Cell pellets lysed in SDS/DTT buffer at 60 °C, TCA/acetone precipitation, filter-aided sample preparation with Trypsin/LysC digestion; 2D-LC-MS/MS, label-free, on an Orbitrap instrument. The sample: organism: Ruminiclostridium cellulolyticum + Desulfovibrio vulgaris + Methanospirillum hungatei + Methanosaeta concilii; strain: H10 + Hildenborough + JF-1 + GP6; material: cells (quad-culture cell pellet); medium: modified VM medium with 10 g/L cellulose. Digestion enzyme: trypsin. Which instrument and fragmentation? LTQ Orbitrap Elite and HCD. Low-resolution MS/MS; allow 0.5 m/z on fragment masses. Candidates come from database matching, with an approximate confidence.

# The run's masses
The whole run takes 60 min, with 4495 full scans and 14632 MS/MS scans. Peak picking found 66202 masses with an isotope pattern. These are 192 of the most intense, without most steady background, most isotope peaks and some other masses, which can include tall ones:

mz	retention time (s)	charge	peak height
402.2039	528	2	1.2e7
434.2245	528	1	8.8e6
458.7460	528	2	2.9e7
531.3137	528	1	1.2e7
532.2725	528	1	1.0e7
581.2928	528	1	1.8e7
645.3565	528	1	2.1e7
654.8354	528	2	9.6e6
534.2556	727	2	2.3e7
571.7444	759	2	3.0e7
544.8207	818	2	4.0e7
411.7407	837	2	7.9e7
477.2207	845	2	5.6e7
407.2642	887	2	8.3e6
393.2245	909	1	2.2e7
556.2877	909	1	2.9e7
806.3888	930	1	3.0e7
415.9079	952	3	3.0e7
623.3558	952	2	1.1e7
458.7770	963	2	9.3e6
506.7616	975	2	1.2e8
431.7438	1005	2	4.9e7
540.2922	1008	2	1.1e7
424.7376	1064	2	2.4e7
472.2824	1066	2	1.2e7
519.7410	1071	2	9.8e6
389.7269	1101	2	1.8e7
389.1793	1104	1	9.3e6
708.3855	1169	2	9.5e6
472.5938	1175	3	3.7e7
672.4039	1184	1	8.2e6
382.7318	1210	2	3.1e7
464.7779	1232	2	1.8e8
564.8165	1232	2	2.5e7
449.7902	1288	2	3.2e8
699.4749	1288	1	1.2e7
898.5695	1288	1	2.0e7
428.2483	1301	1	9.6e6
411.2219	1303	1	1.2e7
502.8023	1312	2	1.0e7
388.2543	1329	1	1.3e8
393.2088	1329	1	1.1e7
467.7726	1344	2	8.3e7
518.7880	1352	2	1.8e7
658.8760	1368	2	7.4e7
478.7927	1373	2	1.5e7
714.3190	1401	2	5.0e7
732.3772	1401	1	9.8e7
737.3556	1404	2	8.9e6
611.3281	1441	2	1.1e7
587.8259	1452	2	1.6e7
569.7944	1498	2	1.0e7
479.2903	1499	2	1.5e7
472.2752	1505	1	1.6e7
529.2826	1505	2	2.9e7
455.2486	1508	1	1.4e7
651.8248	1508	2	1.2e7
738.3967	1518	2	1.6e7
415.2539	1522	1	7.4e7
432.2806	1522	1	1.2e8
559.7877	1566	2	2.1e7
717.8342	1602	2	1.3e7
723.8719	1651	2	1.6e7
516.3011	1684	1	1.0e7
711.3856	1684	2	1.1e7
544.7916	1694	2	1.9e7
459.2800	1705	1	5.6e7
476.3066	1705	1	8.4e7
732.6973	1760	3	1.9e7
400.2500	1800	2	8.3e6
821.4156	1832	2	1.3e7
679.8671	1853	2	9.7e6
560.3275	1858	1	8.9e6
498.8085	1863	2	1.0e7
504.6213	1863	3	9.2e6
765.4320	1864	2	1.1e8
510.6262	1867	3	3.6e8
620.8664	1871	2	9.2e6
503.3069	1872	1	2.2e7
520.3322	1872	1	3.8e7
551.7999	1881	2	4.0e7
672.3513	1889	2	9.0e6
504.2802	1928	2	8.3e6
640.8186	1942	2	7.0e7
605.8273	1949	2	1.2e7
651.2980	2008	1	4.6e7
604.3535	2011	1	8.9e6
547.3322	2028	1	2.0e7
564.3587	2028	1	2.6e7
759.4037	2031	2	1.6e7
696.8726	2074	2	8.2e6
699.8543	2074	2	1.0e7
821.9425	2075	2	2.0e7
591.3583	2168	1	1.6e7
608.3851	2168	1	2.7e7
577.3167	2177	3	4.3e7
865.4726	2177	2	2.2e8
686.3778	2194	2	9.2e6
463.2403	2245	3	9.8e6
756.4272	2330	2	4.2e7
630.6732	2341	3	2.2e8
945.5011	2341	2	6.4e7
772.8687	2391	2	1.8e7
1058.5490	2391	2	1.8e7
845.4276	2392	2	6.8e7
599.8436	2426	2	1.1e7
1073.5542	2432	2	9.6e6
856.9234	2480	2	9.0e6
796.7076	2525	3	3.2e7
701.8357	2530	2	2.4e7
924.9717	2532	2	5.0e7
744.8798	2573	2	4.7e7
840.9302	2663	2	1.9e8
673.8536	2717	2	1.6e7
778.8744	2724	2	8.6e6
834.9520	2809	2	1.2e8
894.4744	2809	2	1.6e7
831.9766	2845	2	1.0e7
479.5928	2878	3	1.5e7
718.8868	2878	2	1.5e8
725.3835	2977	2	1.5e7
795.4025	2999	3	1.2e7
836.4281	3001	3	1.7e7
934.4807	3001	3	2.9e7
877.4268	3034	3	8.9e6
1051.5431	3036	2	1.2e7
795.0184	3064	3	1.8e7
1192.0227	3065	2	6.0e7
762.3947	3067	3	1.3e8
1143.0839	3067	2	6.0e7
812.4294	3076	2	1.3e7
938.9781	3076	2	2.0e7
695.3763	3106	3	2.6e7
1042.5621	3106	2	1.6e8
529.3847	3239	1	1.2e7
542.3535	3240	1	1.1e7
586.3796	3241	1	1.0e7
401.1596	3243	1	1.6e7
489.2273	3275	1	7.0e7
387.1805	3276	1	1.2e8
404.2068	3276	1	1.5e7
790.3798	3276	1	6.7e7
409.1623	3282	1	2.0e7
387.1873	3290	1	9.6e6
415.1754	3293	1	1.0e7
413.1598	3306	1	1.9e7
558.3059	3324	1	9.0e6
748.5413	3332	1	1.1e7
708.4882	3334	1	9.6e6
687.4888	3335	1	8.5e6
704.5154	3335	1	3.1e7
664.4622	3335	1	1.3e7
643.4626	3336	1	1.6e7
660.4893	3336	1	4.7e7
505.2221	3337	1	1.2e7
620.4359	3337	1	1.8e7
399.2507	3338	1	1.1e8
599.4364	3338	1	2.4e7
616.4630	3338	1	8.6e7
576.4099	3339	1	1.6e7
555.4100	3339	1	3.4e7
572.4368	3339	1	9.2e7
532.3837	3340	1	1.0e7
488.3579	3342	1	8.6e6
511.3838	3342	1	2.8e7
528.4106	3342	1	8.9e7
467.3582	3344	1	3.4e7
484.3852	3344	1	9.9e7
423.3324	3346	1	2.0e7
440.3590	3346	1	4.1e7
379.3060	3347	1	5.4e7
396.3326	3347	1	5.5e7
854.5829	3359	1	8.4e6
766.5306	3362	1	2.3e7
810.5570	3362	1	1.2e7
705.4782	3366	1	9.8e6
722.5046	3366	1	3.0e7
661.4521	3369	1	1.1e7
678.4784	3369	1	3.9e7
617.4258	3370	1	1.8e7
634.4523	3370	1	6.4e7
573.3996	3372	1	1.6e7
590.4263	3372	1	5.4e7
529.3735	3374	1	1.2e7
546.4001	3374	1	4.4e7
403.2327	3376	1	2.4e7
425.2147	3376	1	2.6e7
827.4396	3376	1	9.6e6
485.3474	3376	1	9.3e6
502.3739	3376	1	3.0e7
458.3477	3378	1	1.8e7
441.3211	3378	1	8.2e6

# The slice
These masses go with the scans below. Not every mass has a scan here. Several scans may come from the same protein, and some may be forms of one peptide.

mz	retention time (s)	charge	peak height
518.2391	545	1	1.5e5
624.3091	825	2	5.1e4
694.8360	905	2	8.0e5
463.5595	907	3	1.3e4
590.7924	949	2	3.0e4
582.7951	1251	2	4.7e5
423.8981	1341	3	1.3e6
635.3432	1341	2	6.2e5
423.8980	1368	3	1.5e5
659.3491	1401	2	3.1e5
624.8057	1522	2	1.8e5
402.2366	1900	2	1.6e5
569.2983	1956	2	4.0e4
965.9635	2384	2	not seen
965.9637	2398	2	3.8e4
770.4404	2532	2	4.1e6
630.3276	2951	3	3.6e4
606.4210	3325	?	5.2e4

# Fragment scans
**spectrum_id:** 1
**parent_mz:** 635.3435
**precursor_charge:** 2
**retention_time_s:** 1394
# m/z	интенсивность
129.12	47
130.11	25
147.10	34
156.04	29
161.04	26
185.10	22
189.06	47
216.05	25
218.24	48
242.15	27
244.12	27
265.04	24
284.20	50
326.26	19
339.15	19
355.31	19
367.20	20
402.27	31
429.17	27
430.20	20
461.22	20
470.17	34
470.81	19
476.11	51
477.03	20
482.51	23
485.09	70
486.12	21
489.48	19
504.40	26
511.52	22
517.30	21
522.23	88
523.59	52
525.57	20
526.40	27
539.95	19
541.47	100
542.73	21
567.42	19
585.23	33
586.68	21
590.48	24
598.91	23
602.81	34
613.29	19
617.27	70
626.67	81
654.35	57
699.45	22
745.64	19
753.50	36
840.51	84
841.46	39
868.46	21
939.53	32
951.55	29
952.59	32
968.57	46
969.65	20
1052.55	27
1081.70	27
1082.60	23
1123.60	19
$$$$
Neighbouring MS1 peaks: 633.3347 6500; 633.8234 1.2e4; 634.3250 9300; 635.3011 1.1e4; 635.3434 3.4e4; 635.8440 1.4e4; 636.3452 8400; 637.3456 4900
Call: TSLQSVHDALAK
Probability correct: 99%
Protein: Quinolinate synthase (nadA, B8I2A5)
Assignments: 147.10 is y1; 218.24 is y2; 402.27 is y4; 654.35 is y6; 753.50 is y7; 840.51 is y8; 968.57 is y9; 485.09 is y9++; 1081.70 is y10; 541.47 is y10++; 189.06 is b2; 868.46 is b8; 939.53 is b9; 1052.55 is b10; 1123.60 is b11; 129.12 is y1-H2O; 951.55 is y9-NH3; 284.20 is b3-H2O; 517.30 is y5 or b5; 626.67 is precursor-H2O++; 841.46 is y8 13C; 969.65 is y9 13C; 1082.60 is y10 13C

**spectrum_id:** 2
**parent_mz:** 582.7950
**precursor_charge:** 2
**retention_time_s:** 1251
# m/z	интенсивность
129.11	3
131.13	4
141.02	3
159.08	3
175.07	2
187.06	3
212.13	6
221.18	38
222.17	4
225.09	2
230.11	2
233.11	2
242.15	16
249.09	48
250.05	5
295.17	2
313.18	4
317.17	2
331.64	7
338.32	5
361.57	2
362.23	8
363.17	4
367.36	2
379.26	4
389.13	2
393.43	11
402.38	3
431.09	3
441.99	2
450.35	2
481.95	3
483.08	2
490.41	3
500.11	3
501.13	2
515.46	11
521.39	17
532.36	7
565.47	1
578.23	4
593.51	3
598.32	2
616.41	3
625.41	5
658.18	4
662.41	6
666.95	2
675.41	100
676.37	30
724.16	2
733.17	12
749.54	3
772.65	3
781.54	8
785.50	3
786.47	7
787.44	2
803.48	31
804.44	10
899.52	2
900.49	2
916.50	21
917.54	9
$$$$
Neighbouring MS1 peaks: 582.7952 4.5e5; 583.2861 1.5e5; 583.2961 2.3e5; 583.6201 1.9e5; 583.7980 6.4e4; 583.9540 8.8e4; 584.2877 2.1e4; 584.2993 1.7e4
Call: TFIQPSQGMR
Probability correct: 99%
Protein: Amidophosphoribosyltransferase (purF, B8I493)
Assignments: 175.07 is y1; 363.17 is y3; 578.23 is y5; 675.41 is y6; 338.32 is y6++; 803.48 is y7; 916.50 is y8; 532.36 is y9++; 249.09 is b2; 362.23 is b3; 490.41 is b4; 786.47 is y7-NH3; 393.43 is y7-H2O++; 221.18 is a2; 676.37 is y6 13C; 787.44 is y7-NH3 13C; 804.44 is y7 13C; 917.54 is y8 13C

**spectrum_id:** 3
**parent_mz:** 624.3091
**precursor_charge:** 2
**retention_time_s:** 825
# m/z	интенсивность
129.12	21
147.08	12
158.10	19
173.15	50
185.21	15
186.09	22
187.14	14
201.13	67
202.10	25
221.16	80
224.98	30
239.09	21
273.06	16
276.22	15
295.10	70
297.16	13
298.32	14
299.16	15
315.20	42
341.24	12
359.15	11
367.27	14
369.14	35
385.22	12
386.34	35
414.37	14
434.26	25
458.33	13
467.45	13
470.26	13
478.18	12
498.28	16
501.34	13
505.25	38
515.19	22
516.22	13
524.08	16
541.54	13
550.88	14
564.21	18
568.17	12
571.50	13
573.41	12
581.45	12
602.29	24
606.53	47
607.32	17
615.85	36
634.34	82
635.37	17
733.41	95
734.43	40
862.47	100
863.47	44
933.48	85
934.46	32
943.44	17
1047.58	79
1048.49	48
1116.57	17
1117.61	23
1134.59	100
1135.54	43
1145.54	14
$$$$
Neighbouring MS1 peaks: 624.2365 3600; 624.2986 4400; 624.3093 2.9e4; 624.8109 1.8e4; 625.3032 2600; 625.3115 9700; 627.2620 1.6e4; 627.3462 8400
Call: ISNAEVEASAEK
Probability correct: 99%
Protein: Acetate--CoA ligase (acsA, F4BX05, Methanothrix soehngenii)
Assignments: 147.08 is y1; 276.22 is y2; 434.26 is y4; 505.25 is y5; 634.34 is y6; 733.41 is y7; 367.27 is y7++; 862.47 is y8; 933.48 is y9; 467.45 is y9++; 1047.58 is y10; 1134.59 is y11; 201.13 is b2; 315.20 is b3; 386.34 is b4; 515.19 is b5; 129.12 is y1-H2O; 1116.57 is y11-H2O; 297.16 is b3-H2O; 369.14 is b4-NH3; 498.28 is b5-NH3; 173.15 is a2; 635.37 is y6 13C; 734.43 is y7 13C; 863.47 is y8 13C; 934.46 is y9 13C; 1048.49 is y10 13C; 1135.54 is y11 13C

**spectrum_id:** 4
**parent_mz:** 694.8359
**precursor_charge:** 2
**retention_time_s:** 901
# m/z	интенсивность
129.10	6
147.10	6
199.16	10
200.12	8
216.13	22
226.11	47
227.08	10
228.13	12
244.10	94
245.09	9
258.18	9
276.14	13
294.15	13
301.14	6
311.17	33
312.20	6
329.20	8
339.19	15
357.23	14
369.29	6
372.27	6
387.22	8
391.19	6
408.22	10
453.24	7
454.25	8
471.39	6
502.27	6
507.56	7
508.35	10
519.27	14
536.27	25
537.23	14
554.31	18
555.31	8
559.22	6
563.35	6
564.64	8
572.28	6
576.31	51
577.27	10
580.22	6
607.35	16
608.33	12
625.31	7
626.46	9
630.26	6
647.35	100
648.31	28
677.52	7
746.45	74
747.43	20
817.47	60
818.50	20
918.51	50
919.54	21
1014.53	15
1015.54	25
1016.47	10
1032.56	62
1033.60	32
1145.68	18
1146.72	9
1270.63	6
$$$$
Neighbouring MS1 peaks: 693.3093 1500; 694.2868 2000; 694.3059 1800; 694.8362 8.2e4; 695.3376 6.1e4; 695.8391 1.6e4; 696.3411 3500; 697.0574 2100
Call: ENINTAVAGNEEK
Probability correct: 99%
Protein: Stage III sporulation protein AH (Ccel_1909, B8I3B4)
Assignments: 147.10 is y1; 276.14 is y2; 519.27 is y4; 576.31 is y5; 647.35 is y6; 746.45 is y7; 817.47 is y8; 918.51 is y9; 1032.56 is y10; 1145.68 is y11; 244.10 is b2; 357.23 is b3; 471.39 is b4; 572.28 is b5; 129.10 is y1-H2O; 258.18 is y2-H2O; 387.22 is y3-H2O; 502.27 is y4-NH3; 559.22 is y5-NH3; 1014.53 is y10-H2O; 1015.54 is y10-NH3; 226.11 is b2-H2O; 339.19 is b3-H2O; 453.24 is b4-H2O; 454.25 is b4-NH3; 554.31 is b5-H2O; 625.31 is b6-H2O; 216.13 is a2; 329.20 is a3; 577.27 is y5 13C; 648.31 is y6 13C; 747.43 is y7 13C; 818.50 is y8 13C; 919.54 is y9 13C; 1016.47 is y10-NH3 13C; 1033.60 is y10 13C; 1146.72 is y11 13C

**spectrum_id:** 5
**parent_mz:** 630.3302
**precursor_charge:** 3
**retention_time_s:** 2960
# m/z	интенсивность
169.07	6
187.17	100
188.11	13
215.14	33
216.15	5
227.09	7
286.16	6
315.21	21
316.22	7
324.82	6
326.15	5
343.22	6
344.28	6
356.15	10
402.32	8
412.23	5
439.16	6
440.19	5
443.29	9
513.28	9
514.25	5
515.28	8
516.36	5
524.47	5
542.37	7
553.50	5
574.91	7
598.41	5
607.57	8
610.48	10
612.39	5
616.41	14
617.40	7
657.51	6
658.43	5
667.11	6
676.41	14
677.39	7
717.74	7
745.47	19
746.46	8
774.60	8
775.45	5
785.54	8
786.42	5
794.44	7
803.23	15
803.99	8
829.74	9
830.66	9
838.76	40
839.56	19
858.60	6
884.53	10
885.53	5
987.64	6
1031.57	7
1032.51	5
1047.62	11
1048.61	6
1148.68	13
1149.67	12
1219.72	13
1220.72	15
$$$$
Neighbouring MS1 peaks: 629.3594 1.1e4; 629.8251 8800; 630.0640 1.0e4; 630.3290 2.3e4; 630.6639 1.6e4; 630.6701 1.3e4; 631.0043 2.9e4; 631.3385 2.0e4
Call: NGKNVYPEEIETLLNR
Probability correct: 99%
Protein: AMP-dependent synthetase and ligase (Ccel_2472, B8I635)
Assignments: 402.32 is y3; 515.28 is y4; 616.41 is y5; 745.47 is y6; 858.60 is y7; 987.64 is y8; 607.57 is y10++; 513.28 is b5; 676.41 is b6; 1031.57 is b9; 884.53 is b8-H2O; 617.40 is y5 13C; 677.39 is b6 13C; 746.46 is y6 13C; 885.53 is b8-H2O 13C; 1032.51 is b9 13C

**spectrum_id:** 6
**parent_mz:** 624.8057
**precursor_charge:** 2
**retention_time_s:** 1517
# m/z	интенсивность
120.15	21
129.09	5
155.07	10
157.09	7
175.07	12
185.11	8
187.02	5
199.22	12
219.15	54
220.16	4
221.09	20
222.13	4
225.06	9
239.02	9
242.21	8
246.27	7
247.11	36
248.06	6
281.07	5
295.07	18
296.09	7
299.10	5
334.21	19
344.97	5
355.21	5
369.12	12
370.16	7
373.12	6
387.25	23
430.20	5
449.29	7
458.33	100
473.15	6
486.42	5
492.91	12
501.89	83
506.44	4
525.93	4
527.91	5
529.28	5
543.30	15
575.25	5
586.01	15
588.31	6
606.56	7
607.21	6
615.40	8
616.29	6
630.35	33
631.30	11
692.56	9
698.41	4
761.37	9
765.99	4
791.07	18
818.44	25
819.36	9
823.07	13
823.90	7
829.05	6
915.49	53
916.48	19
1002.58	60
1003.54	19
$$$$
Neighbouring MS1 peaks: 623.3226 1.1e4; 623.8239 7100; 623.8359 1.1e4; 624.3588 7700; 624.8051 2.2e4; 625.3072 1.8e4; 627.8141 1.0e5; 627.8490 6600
Call: FVSPGMSGVPDR
Probability correct: 99%
Protein: VRR-NUC domain protein (Ccel_3056, B8I916)
Assignments: 175.07 is y1; 387.25 is y3; 486.42 is y4; 543.30 is y5; 630.35 is y6; 761.37 is y7; 818.44 is y8; 915.49 is y9; 458.33 is y9++; 1002.58 is y10; 501.89 is y10++; 247.11 is b2; 334.21 is b3; 157.09 is y1-H2O; 369.12 is y3-H2O; 492.91 is y10-H2O++; 219.15 is a2; 631.30 is y6 13C; 819.36 is y8 13C; 916.48 is y9 13C; 1003.54 is y10 13C

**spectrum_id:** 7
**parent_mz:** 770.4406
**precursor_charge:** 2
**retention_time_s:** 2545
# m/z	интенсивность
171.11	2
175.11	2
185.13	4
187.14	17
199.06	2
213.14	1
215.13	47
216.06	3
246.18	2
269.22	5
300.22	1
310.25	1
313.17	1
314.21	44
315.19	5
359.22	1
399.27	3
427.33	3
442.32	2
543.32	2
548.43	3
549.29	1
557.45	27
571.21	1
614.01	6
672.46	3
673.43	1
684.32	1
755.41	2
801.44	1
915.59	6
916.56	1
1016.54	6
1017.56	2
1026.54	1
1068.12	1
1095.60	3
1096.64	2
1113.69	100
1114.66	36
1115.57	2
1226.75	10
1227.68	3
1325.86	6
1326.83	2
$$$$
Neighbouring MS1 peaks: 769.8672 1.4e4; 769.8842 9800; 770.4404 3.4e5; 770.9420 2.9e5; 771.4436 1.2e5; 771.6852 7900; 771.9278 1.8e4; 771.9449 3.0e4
Call: TLVIPTNEELAIAR
Probability correct: 99%
Protein: Acetate kinase (ackA, B8I447)
Assignments: 246.18 is y2; 543.32 is y5; 672.46 is y6; 915.59 is y8; 1016.54 is y9; 1113.69 is y10; 557.45 is y10++; 1226.75 is y11; 614.01 is y11++; 1325.86 is y12; 215.13 is b2; 314.21 is b3; 427.33 is b4; 1095.60 is y10-H2O; 548.43 is y10-H2O++; 187.14 is a2; 399.27 is a4; 673.43 is y6 13C; 916.56 is y8 13C; 1017.56 is y9 13C; 1114.66 is y10 13C; 1227.68 is y11 13C; 1326.83 is y12 13C

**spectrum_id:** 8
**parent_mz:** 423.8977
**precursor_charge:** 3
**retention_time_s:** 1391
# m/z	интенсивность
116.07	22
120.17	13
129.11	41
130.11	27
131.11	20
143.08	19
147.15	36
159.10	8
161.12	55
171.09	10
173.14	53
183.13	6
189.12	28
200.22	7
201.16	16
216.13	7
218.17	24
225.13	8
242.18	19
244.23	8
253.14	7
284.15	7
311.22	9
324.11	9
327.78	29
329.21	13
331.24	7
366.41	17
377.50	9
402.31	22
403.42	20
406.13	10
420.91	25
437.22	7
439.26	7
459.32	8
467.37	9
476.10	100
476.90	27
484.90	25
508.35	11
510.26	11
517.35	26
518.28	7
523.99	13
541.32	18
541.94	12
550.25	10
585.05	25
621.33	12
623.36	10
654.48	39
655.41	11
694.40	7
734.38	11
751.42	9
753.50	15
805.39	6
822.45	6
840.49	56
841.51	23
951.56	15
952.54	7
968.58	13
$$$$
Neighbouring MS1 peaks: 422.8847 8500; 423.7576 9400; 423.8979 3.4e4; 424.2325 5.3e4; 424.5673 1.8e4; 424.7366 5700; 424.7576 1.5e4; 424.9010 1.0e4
Same neutral mass as scan 1, at another charge and at about the same time. Shared peaks include scan 1's y1, y2, y4, y6, y8, y9, y9++ and y10++.
Call: TSLQSVHDALAK
Probability correct: 99%
Protein: Quinolinate synthase (nadA, B8I2A5)
Assignments: 147.15 is y1; 218.17 is y2; 331.24 is y3; 402.31 is y4; 517.35 is y5; 654.48 is y6; 327.78 is y6++; 840.49 is y8; 420.91 is y8++; 968.58 is y9; 484.90 is y9++; 541.32 is y10++; 585.05 is y11++; 189.12 is b2; 129.11 is y1-H2O; 200.22 is y2-H2O; 201.16 is y2-NH3; 822.45 is y8-H2O; 951.56 is y9-NH3; 171.09 is b2-H2O; 284.15 is b3-H2O; 161.12 is a2; 377.50 is y7++ or b7++; 753.50 is y7 or b7; 518.28 is y5 13C; 655.41 is y6 13C; 841.51 is y8 13C; 952.54 is y9-NH3 13C

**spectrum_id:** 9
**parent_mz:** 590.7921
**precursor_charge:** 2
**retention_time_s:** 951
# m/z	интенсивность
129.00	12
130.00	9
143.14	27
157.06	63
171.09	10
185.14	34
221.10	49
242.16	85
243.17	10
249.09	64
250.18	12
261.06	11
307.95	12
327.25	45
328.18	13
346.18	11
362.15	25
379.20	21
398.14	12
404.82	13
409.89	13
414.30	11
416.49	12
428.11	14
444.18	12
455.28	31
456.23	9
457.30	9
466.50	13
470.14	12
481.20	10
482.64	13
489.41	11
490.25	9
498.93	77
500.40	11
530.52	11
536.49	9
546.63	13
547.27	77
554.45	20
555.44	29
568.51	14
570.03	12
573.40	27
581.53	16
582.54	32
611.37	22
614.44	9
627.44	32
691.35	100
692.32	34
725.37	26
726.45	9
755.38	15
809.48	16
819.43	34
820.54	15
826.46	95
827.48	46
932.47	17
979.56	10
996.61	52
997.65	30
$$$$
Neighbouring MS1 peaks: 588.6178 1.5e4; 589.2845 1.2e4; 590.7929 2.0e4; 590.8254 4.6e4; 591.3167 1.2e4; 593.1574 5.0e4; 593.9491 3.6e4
Against scan 2, the neutral mass is about 15.99 Da heavier. Recurring here: that scan's b2. Moved by the same mass, divided by the ion's charge: that scan's y3 to 379.20, y6 to 691.35, y6++ to 346.18, y7 to 819.43, y8 to 932.47.
Call: TFIQPSQGM(ox)R
Probability correct: 90%
Protein: Amidophosphoribosyltransferase (purF, B8I493)
Assignments: 379.20 is y3; 691.35 is y6; 346.18 is y6++; 819.43 is y7; 932.47 is y8; 249.09 is b2; 157.06 is y1-H2O; 221.10 is a2; 362.15 is b3 or y3-NH3; 692.32 is y6 13C; 820.54 is y7 13C

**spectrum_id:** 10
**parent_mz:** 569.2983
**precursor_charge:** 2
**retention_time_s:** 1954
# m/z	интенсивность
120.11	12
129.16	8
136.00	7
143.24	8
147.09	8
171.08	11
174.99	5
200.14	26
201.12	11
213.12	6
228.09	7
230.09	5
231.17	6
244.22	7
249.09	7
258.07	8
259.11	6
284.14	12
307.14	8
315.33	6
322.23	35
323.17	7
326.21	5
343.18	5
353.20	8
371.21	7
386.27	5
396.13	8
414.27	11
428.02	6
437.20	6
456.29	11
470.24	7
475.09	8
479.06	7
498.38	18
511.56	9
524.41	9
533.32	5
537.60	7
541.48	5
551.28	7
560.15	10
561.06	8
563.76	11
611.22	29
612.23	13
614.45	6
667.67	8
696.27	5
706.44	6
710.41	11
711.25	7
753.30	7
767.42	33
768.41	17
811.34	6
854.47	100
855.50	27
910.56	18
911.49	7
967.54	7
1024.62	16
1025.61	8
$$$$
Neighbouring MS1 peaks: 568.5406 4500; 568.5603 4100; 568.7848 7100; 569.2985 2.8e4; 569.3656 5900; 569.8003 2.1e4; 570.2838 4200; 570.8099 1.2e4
Call: LGISGVSSDFR
Probability correct: 99%
Protein: Acetate kinase (ackA, B8I447)
Assignments: 174.99 is y1; 322.23 is y2; 437.20 is y3; 524.41 is y4; 611.22 is y5; 710.41 is y6; 767.42 is y7; 854.47 is y8; 967.54 is y9; 1024.62 is y10; 171.08 is b2; 284.14 is b3; 371.21 is b4; 614.45 is b7; 353.20 is b4-H2O; 143.24 is a2; 343.18 is a4; 560.15 is precursor-H2O++; 120.11 is F immonium; 612.23 is y5 13C; 768.41 is y7 13C; 855.50 is y8 13C; 1025.61 is y10 13C

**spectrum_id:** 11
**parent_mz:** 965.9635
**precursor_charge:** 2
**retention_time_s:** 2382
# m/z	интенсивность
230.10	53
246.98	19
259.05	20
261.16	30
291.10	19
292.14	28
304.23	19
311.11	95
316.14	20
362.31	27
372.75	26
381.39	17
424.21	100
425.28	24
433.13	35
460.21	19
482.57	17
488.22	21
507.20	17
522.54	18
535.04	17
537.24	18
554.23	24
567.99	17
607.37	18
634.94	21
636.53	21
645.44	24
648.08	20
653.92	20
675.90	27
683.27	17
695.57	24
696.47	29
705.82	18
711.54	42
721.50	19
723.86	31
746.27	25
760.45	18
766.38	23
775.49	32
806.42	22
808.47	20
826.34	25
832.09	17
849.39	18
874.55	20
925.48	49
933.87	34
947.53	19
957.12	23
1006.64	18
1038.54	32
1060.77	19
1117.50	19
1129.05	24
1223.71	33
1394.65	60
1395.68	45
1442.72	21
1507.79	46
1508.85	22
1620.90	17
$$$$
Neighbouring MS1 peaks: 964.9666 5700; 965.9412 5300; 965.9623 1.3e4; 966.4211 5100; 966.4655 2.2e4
Call: YM(ox)LIGNGQIVDDYATNK
Probability correct: 99%
Protein: Gamma-glutamyl phosphate reductase (proA, B8I6T0)
Assignments: 261.16 is y2; 362.31 is y3; 433.13 is y4; 711.54 is y6; 826.34 is y7; 925.48 is y8; 1038.54 is y9; 1223.71 is y11; 1394.65 is y13; 1507.79 is y14; 1620.90 is y15; 311.11 is b2; 424.21 is b3; 537.24 is b4; 1006.64 is b9; 808.47 is y7-H2O; 957.12 is precursor-H2O++; 425.28 is b3 13C; 1395.68 is y13 13C; 1508.85 is y14 13C

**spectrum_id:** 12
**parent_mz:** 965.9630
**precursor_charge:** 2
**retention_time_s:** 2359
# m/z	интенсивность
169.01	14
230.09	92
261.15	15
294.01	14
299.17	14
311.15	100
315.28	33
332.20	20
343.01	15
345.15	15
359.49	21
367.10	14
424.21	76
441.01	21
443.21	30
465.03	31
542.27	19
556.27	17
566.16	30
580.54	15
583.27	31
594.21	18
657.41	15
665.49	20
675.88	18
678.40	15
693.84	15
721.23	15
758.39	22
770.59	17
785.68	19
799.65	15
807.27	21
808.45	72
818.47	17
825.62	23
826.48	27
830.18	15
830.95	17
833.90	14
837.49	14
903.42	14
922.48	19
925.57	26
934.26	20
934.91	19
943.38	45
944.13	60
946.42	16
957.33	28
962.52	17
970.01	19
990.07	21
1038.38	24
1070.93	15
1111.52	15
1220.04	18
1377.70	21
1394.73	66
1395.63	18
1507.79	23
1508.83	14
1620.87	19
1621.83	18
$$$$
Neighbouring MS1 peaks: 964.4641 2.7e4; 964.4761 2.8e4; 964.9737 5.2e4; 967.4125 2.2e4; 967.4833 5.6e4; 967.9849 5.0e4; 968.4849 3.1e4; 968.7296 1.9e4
The same precursor as scan 11 and at about the same time. The peaks in common include that scan's b2, b3, y2, y7, y8, y13, y14 and y15.
Call: YM(ox)LIGNGQIVDDYATNK
Probability correct: 99%
Protein: Gamma-glutamyl phosphate reductase (proA, B8I6T0)
Assignments: 261.15 is y2; 826.48 is y7; 925.57 is y8; 1394.73 is y13; 1507.79 is y14; 1620.87 is y15; 311.15 is b2; 424.21 is b3; 594.21 is b5; 345.15 is y3-NH3; 1377.70 is y13-NH3; 957.33 is precursor-H2O++; 1395.63 is y13 13C; 1508.83 is y14 13C; 1621.83 is y15 13C

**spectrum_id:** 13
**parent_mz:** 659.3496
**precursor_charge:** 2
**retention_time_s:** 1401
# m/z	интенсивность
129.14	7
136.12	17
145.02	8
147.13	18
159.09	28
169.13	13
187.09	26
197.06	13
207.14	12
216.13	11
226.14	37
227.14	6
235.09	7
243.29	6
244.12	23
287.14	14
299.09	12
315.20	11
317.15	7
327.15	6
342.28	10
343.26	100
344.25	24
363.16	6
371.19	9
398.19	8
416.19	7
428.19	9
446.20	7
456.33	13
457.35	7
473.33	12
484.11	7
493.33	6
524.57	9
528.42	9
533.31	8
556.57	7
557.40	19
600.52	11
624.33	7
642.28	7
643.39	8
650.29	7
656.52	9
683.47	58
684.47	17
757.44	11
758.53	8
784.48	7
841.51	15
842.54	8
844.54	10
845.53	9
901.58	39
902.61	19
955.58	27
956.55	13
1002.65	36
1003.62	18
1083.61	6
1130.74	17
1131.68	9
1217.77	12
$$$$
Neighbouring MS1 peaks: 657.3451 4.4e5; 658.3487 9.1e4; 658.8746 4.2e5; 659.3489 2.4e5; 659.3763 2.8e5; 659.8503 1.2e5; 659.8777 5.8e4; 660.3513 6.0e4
Call: YAQNGTPIANLR
Probability correct: 90%
Protein: Single-stranded DNA-binding protein (ssb, Q729X5, Nitratidesulfovibrio vulgaris)
Assignments: 473.33 is y4; 683.47 is y6; 342.28 is y6++; 784.48 is y7; 841.51 is y8; 955.58 is y9; 1083.61 is y10; 235.09 is b2; 363.16 is b3; 456.33 is y4-NH3; 533.31 is y10-H2O++; 207.14 is a2; 650.29 is precursor-H2O++; 684.47 is y6 13C; 842.54 is y8 13C; 956.55 is y9 13C

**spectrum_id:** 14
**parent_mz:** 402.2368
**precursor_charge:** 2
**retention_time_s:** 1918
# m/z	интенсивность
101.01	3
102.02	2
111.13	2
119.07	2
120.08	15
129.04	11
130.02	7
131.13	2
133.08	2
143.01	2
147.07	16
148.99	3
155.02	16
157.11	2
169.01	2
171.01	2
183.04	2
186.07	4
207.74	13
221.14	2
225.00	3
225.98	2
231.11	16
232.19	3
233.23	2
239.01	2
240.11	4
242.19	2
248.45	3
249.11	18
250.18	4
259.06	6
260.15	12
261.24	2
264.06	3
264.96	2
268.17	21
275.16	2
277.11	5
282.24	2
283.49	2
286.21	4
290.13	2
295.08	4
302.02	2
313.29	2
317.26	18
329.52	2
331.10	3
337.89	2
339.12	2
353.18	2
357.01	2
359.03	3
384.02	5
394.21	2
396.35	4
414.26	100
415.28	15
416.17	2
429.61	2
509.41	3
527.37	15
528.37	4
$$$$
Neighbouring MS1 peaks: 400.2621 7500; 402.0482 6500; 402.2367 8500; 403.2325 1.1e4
Call: EFLPGLK
Probability correct: 99%
Protein: Gamma-glutamyl phosphate reductase (proA, B8I6T0)
Assignments: 147.07 is y1; 260.15 is y2; 317.26 is y3; 414.26 is y4; 207.74 is y4++; 527.37 is y5; 277.11 is b2; 129.04 is y1-H2O; 259.06 is b2-H2O; 249.11 is a2; 120.08 is F immonium; 415.28 is y4 13C; 528.37 is y5 13C

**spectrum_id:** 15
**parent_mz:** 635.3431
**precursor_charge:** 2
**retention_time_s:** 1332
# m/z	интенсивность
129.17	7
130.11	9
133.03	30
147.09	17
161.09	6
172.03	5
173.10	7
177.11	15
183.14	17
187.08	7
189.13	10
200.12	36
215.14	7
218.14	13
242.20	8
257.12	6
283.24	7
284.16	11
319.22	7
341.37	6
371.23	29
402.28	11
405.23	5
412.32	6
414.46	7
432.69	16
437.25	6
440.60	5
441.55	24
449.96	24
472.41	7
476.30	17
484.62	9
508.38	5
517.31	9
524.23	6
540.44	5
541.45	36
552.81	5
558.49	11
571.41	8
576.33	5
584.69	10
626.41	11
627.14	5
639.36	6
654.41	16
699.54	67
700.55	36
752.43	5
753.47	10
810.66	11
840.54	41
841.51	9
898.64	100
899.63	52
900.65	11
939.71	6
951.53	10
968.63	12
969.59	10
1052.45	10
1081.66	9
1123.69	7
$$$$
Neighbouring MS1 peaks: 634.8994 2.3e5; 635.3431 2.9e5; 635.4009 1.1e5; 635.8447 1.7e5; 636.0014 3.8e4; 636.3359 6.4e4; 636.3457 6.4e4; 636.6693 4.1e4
The same neutral mass as scan 8, in a different charge state. Recurring here: scan 8's b2, y1, y2, y4, y6, y8, y9 and y10++.
Call: TSLQSVHDALAK
Probability correct: 99%
Protein: Quinolinate synthase (nadA, B8I2A5)
Assignments: 147.09 is y1; 218.14 is y2; 402.28 is y4; 654.41 is y6; 753.47 is y7; 840.54 is y8; 968.63 is y9; 1081.66 is y10; 541.45 is y10++; 189.13 is b2; 1052.45 is b10; 1123.69 is b11; 129.17 is y1-H2O; 130.11 is y1-NH3; 200.12 is y2-H2O; 951.53 is y9-NH3; 284.16 is b3-H2O; 412.32 is b4-H2O; 161.09 is a2; 517.31 is b5 or y5; 626.41 is precursor-H2O++; 841.51 is y8 13C; 969.59 is y9 13C

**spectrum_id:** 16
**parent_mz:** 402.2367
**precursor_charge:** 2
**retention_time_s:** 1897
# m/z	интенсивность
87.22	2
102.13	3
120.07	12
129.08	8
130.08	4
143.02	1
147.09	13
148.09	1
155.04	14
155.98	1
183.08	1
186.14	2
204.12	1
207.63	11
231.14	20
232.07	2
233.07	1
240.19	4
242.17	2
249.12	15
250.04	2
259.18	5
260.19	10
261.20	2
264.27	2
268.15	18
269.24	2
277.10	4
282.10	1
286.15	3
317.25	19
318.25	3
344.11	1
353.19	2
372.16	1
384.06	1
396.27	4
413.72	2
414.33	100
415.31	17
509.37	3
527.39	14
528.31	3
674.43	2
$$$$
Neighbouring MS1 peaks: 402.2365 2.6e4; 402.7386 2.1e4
Same precursor as scan 14 and at about the same time. The peaks in common include scan 14's b2, y1, y2, y3, y4, y4++ and y5.
Call: EFLPGLK
Probability correct: 99%
Protein: Gamma-glutamyl phosphate reductase (proA, B8I6T0)
Assignments: 147.09 is y1; 260.19 is y2; 317.25 is y3; 414.33 is y4; 207.63 is y4++; 527.39 is y5; 264.27 is y5++; 277.10 is b2; 129.08 is y1-H2O; 396.27 is y4-H2O; 509.37 is y5-H2O; 259.18 is b2-H2O; 102.13 is a1; 249.12 is a2; 120.07 is F immonium; 415.31 is y4 13C; 528.31 is y5 13C

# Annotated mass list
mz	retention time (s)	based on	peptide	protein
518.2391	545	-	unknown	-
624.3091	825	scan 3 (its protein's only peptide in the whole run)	ISNAEVEASAEK	acsA (rests on one peptide)
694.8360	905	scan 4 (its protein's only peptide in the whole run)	ENINTAVAGNEEK	Stage III sporulation protein AH (B8I3B4) (rests on one peptide)
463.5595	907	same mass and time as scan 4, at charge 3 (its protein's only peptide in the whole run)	ENINTAVAGNEEK	Stage III sporulation protein AH (B8I3B4) (rests on one peptide)
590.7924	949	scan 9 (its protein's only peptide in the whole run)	TFIQPSQGM(ox)R	purF (rests on one peptide)
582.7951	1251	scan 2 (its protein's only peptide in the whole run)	TFIQPSQGMR	purF (rests on one peptide)
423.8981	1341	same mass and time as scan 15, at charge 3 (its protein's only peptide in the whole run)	TSLQSVHDALAK	nadA (rests on one peptide)
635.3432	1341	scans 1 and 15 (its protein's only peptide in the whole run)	TSLQSVHDALAK	nadA (rests on one peptide)
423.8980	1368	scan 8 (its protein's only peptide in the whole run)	TSLQSVHDALAK	nadA (rests on one peptide)
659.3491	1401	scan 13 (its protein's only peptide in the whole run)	YAQNGTPIANLR	ssb (rests on one peptide)
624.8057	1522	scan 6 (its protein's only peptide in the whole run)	FVSPGMSGVPDR	VRR-NUC domain protein (B8I916) (rests on one peptide)
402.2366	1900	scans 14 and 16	EFLPGLK	proA
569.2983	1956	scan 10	LGISGVSSDFR	ackA
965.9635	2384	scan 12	YM(ox)LIGNGQIVDDYATNK	proA
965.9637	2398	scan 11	YM(ox)LIGNGQIVDDYATNK	proA
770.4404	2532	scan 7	TLVIPTNEELAIAR	ackA
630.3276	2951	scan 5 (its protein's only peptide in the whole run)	NGKNVYPEEIETLLNR	AMP-dependent synthetase and ligase (B8I635) (rests on one peptide)
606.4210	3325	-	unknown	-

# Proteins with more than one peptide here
- Scans 7 and 10: 2 peptides of Acetate kinase (ackA, B8I447). These scans cover residues 275-285 and 377-390 of its 397 residues.
- Scans 11, 12, 14 and 16: 2 peptides of Gamma-glutamyl phosphate reductase (proA, B8I6T0). These scans cover residues 267-273 and 401-417 of its 432 residues.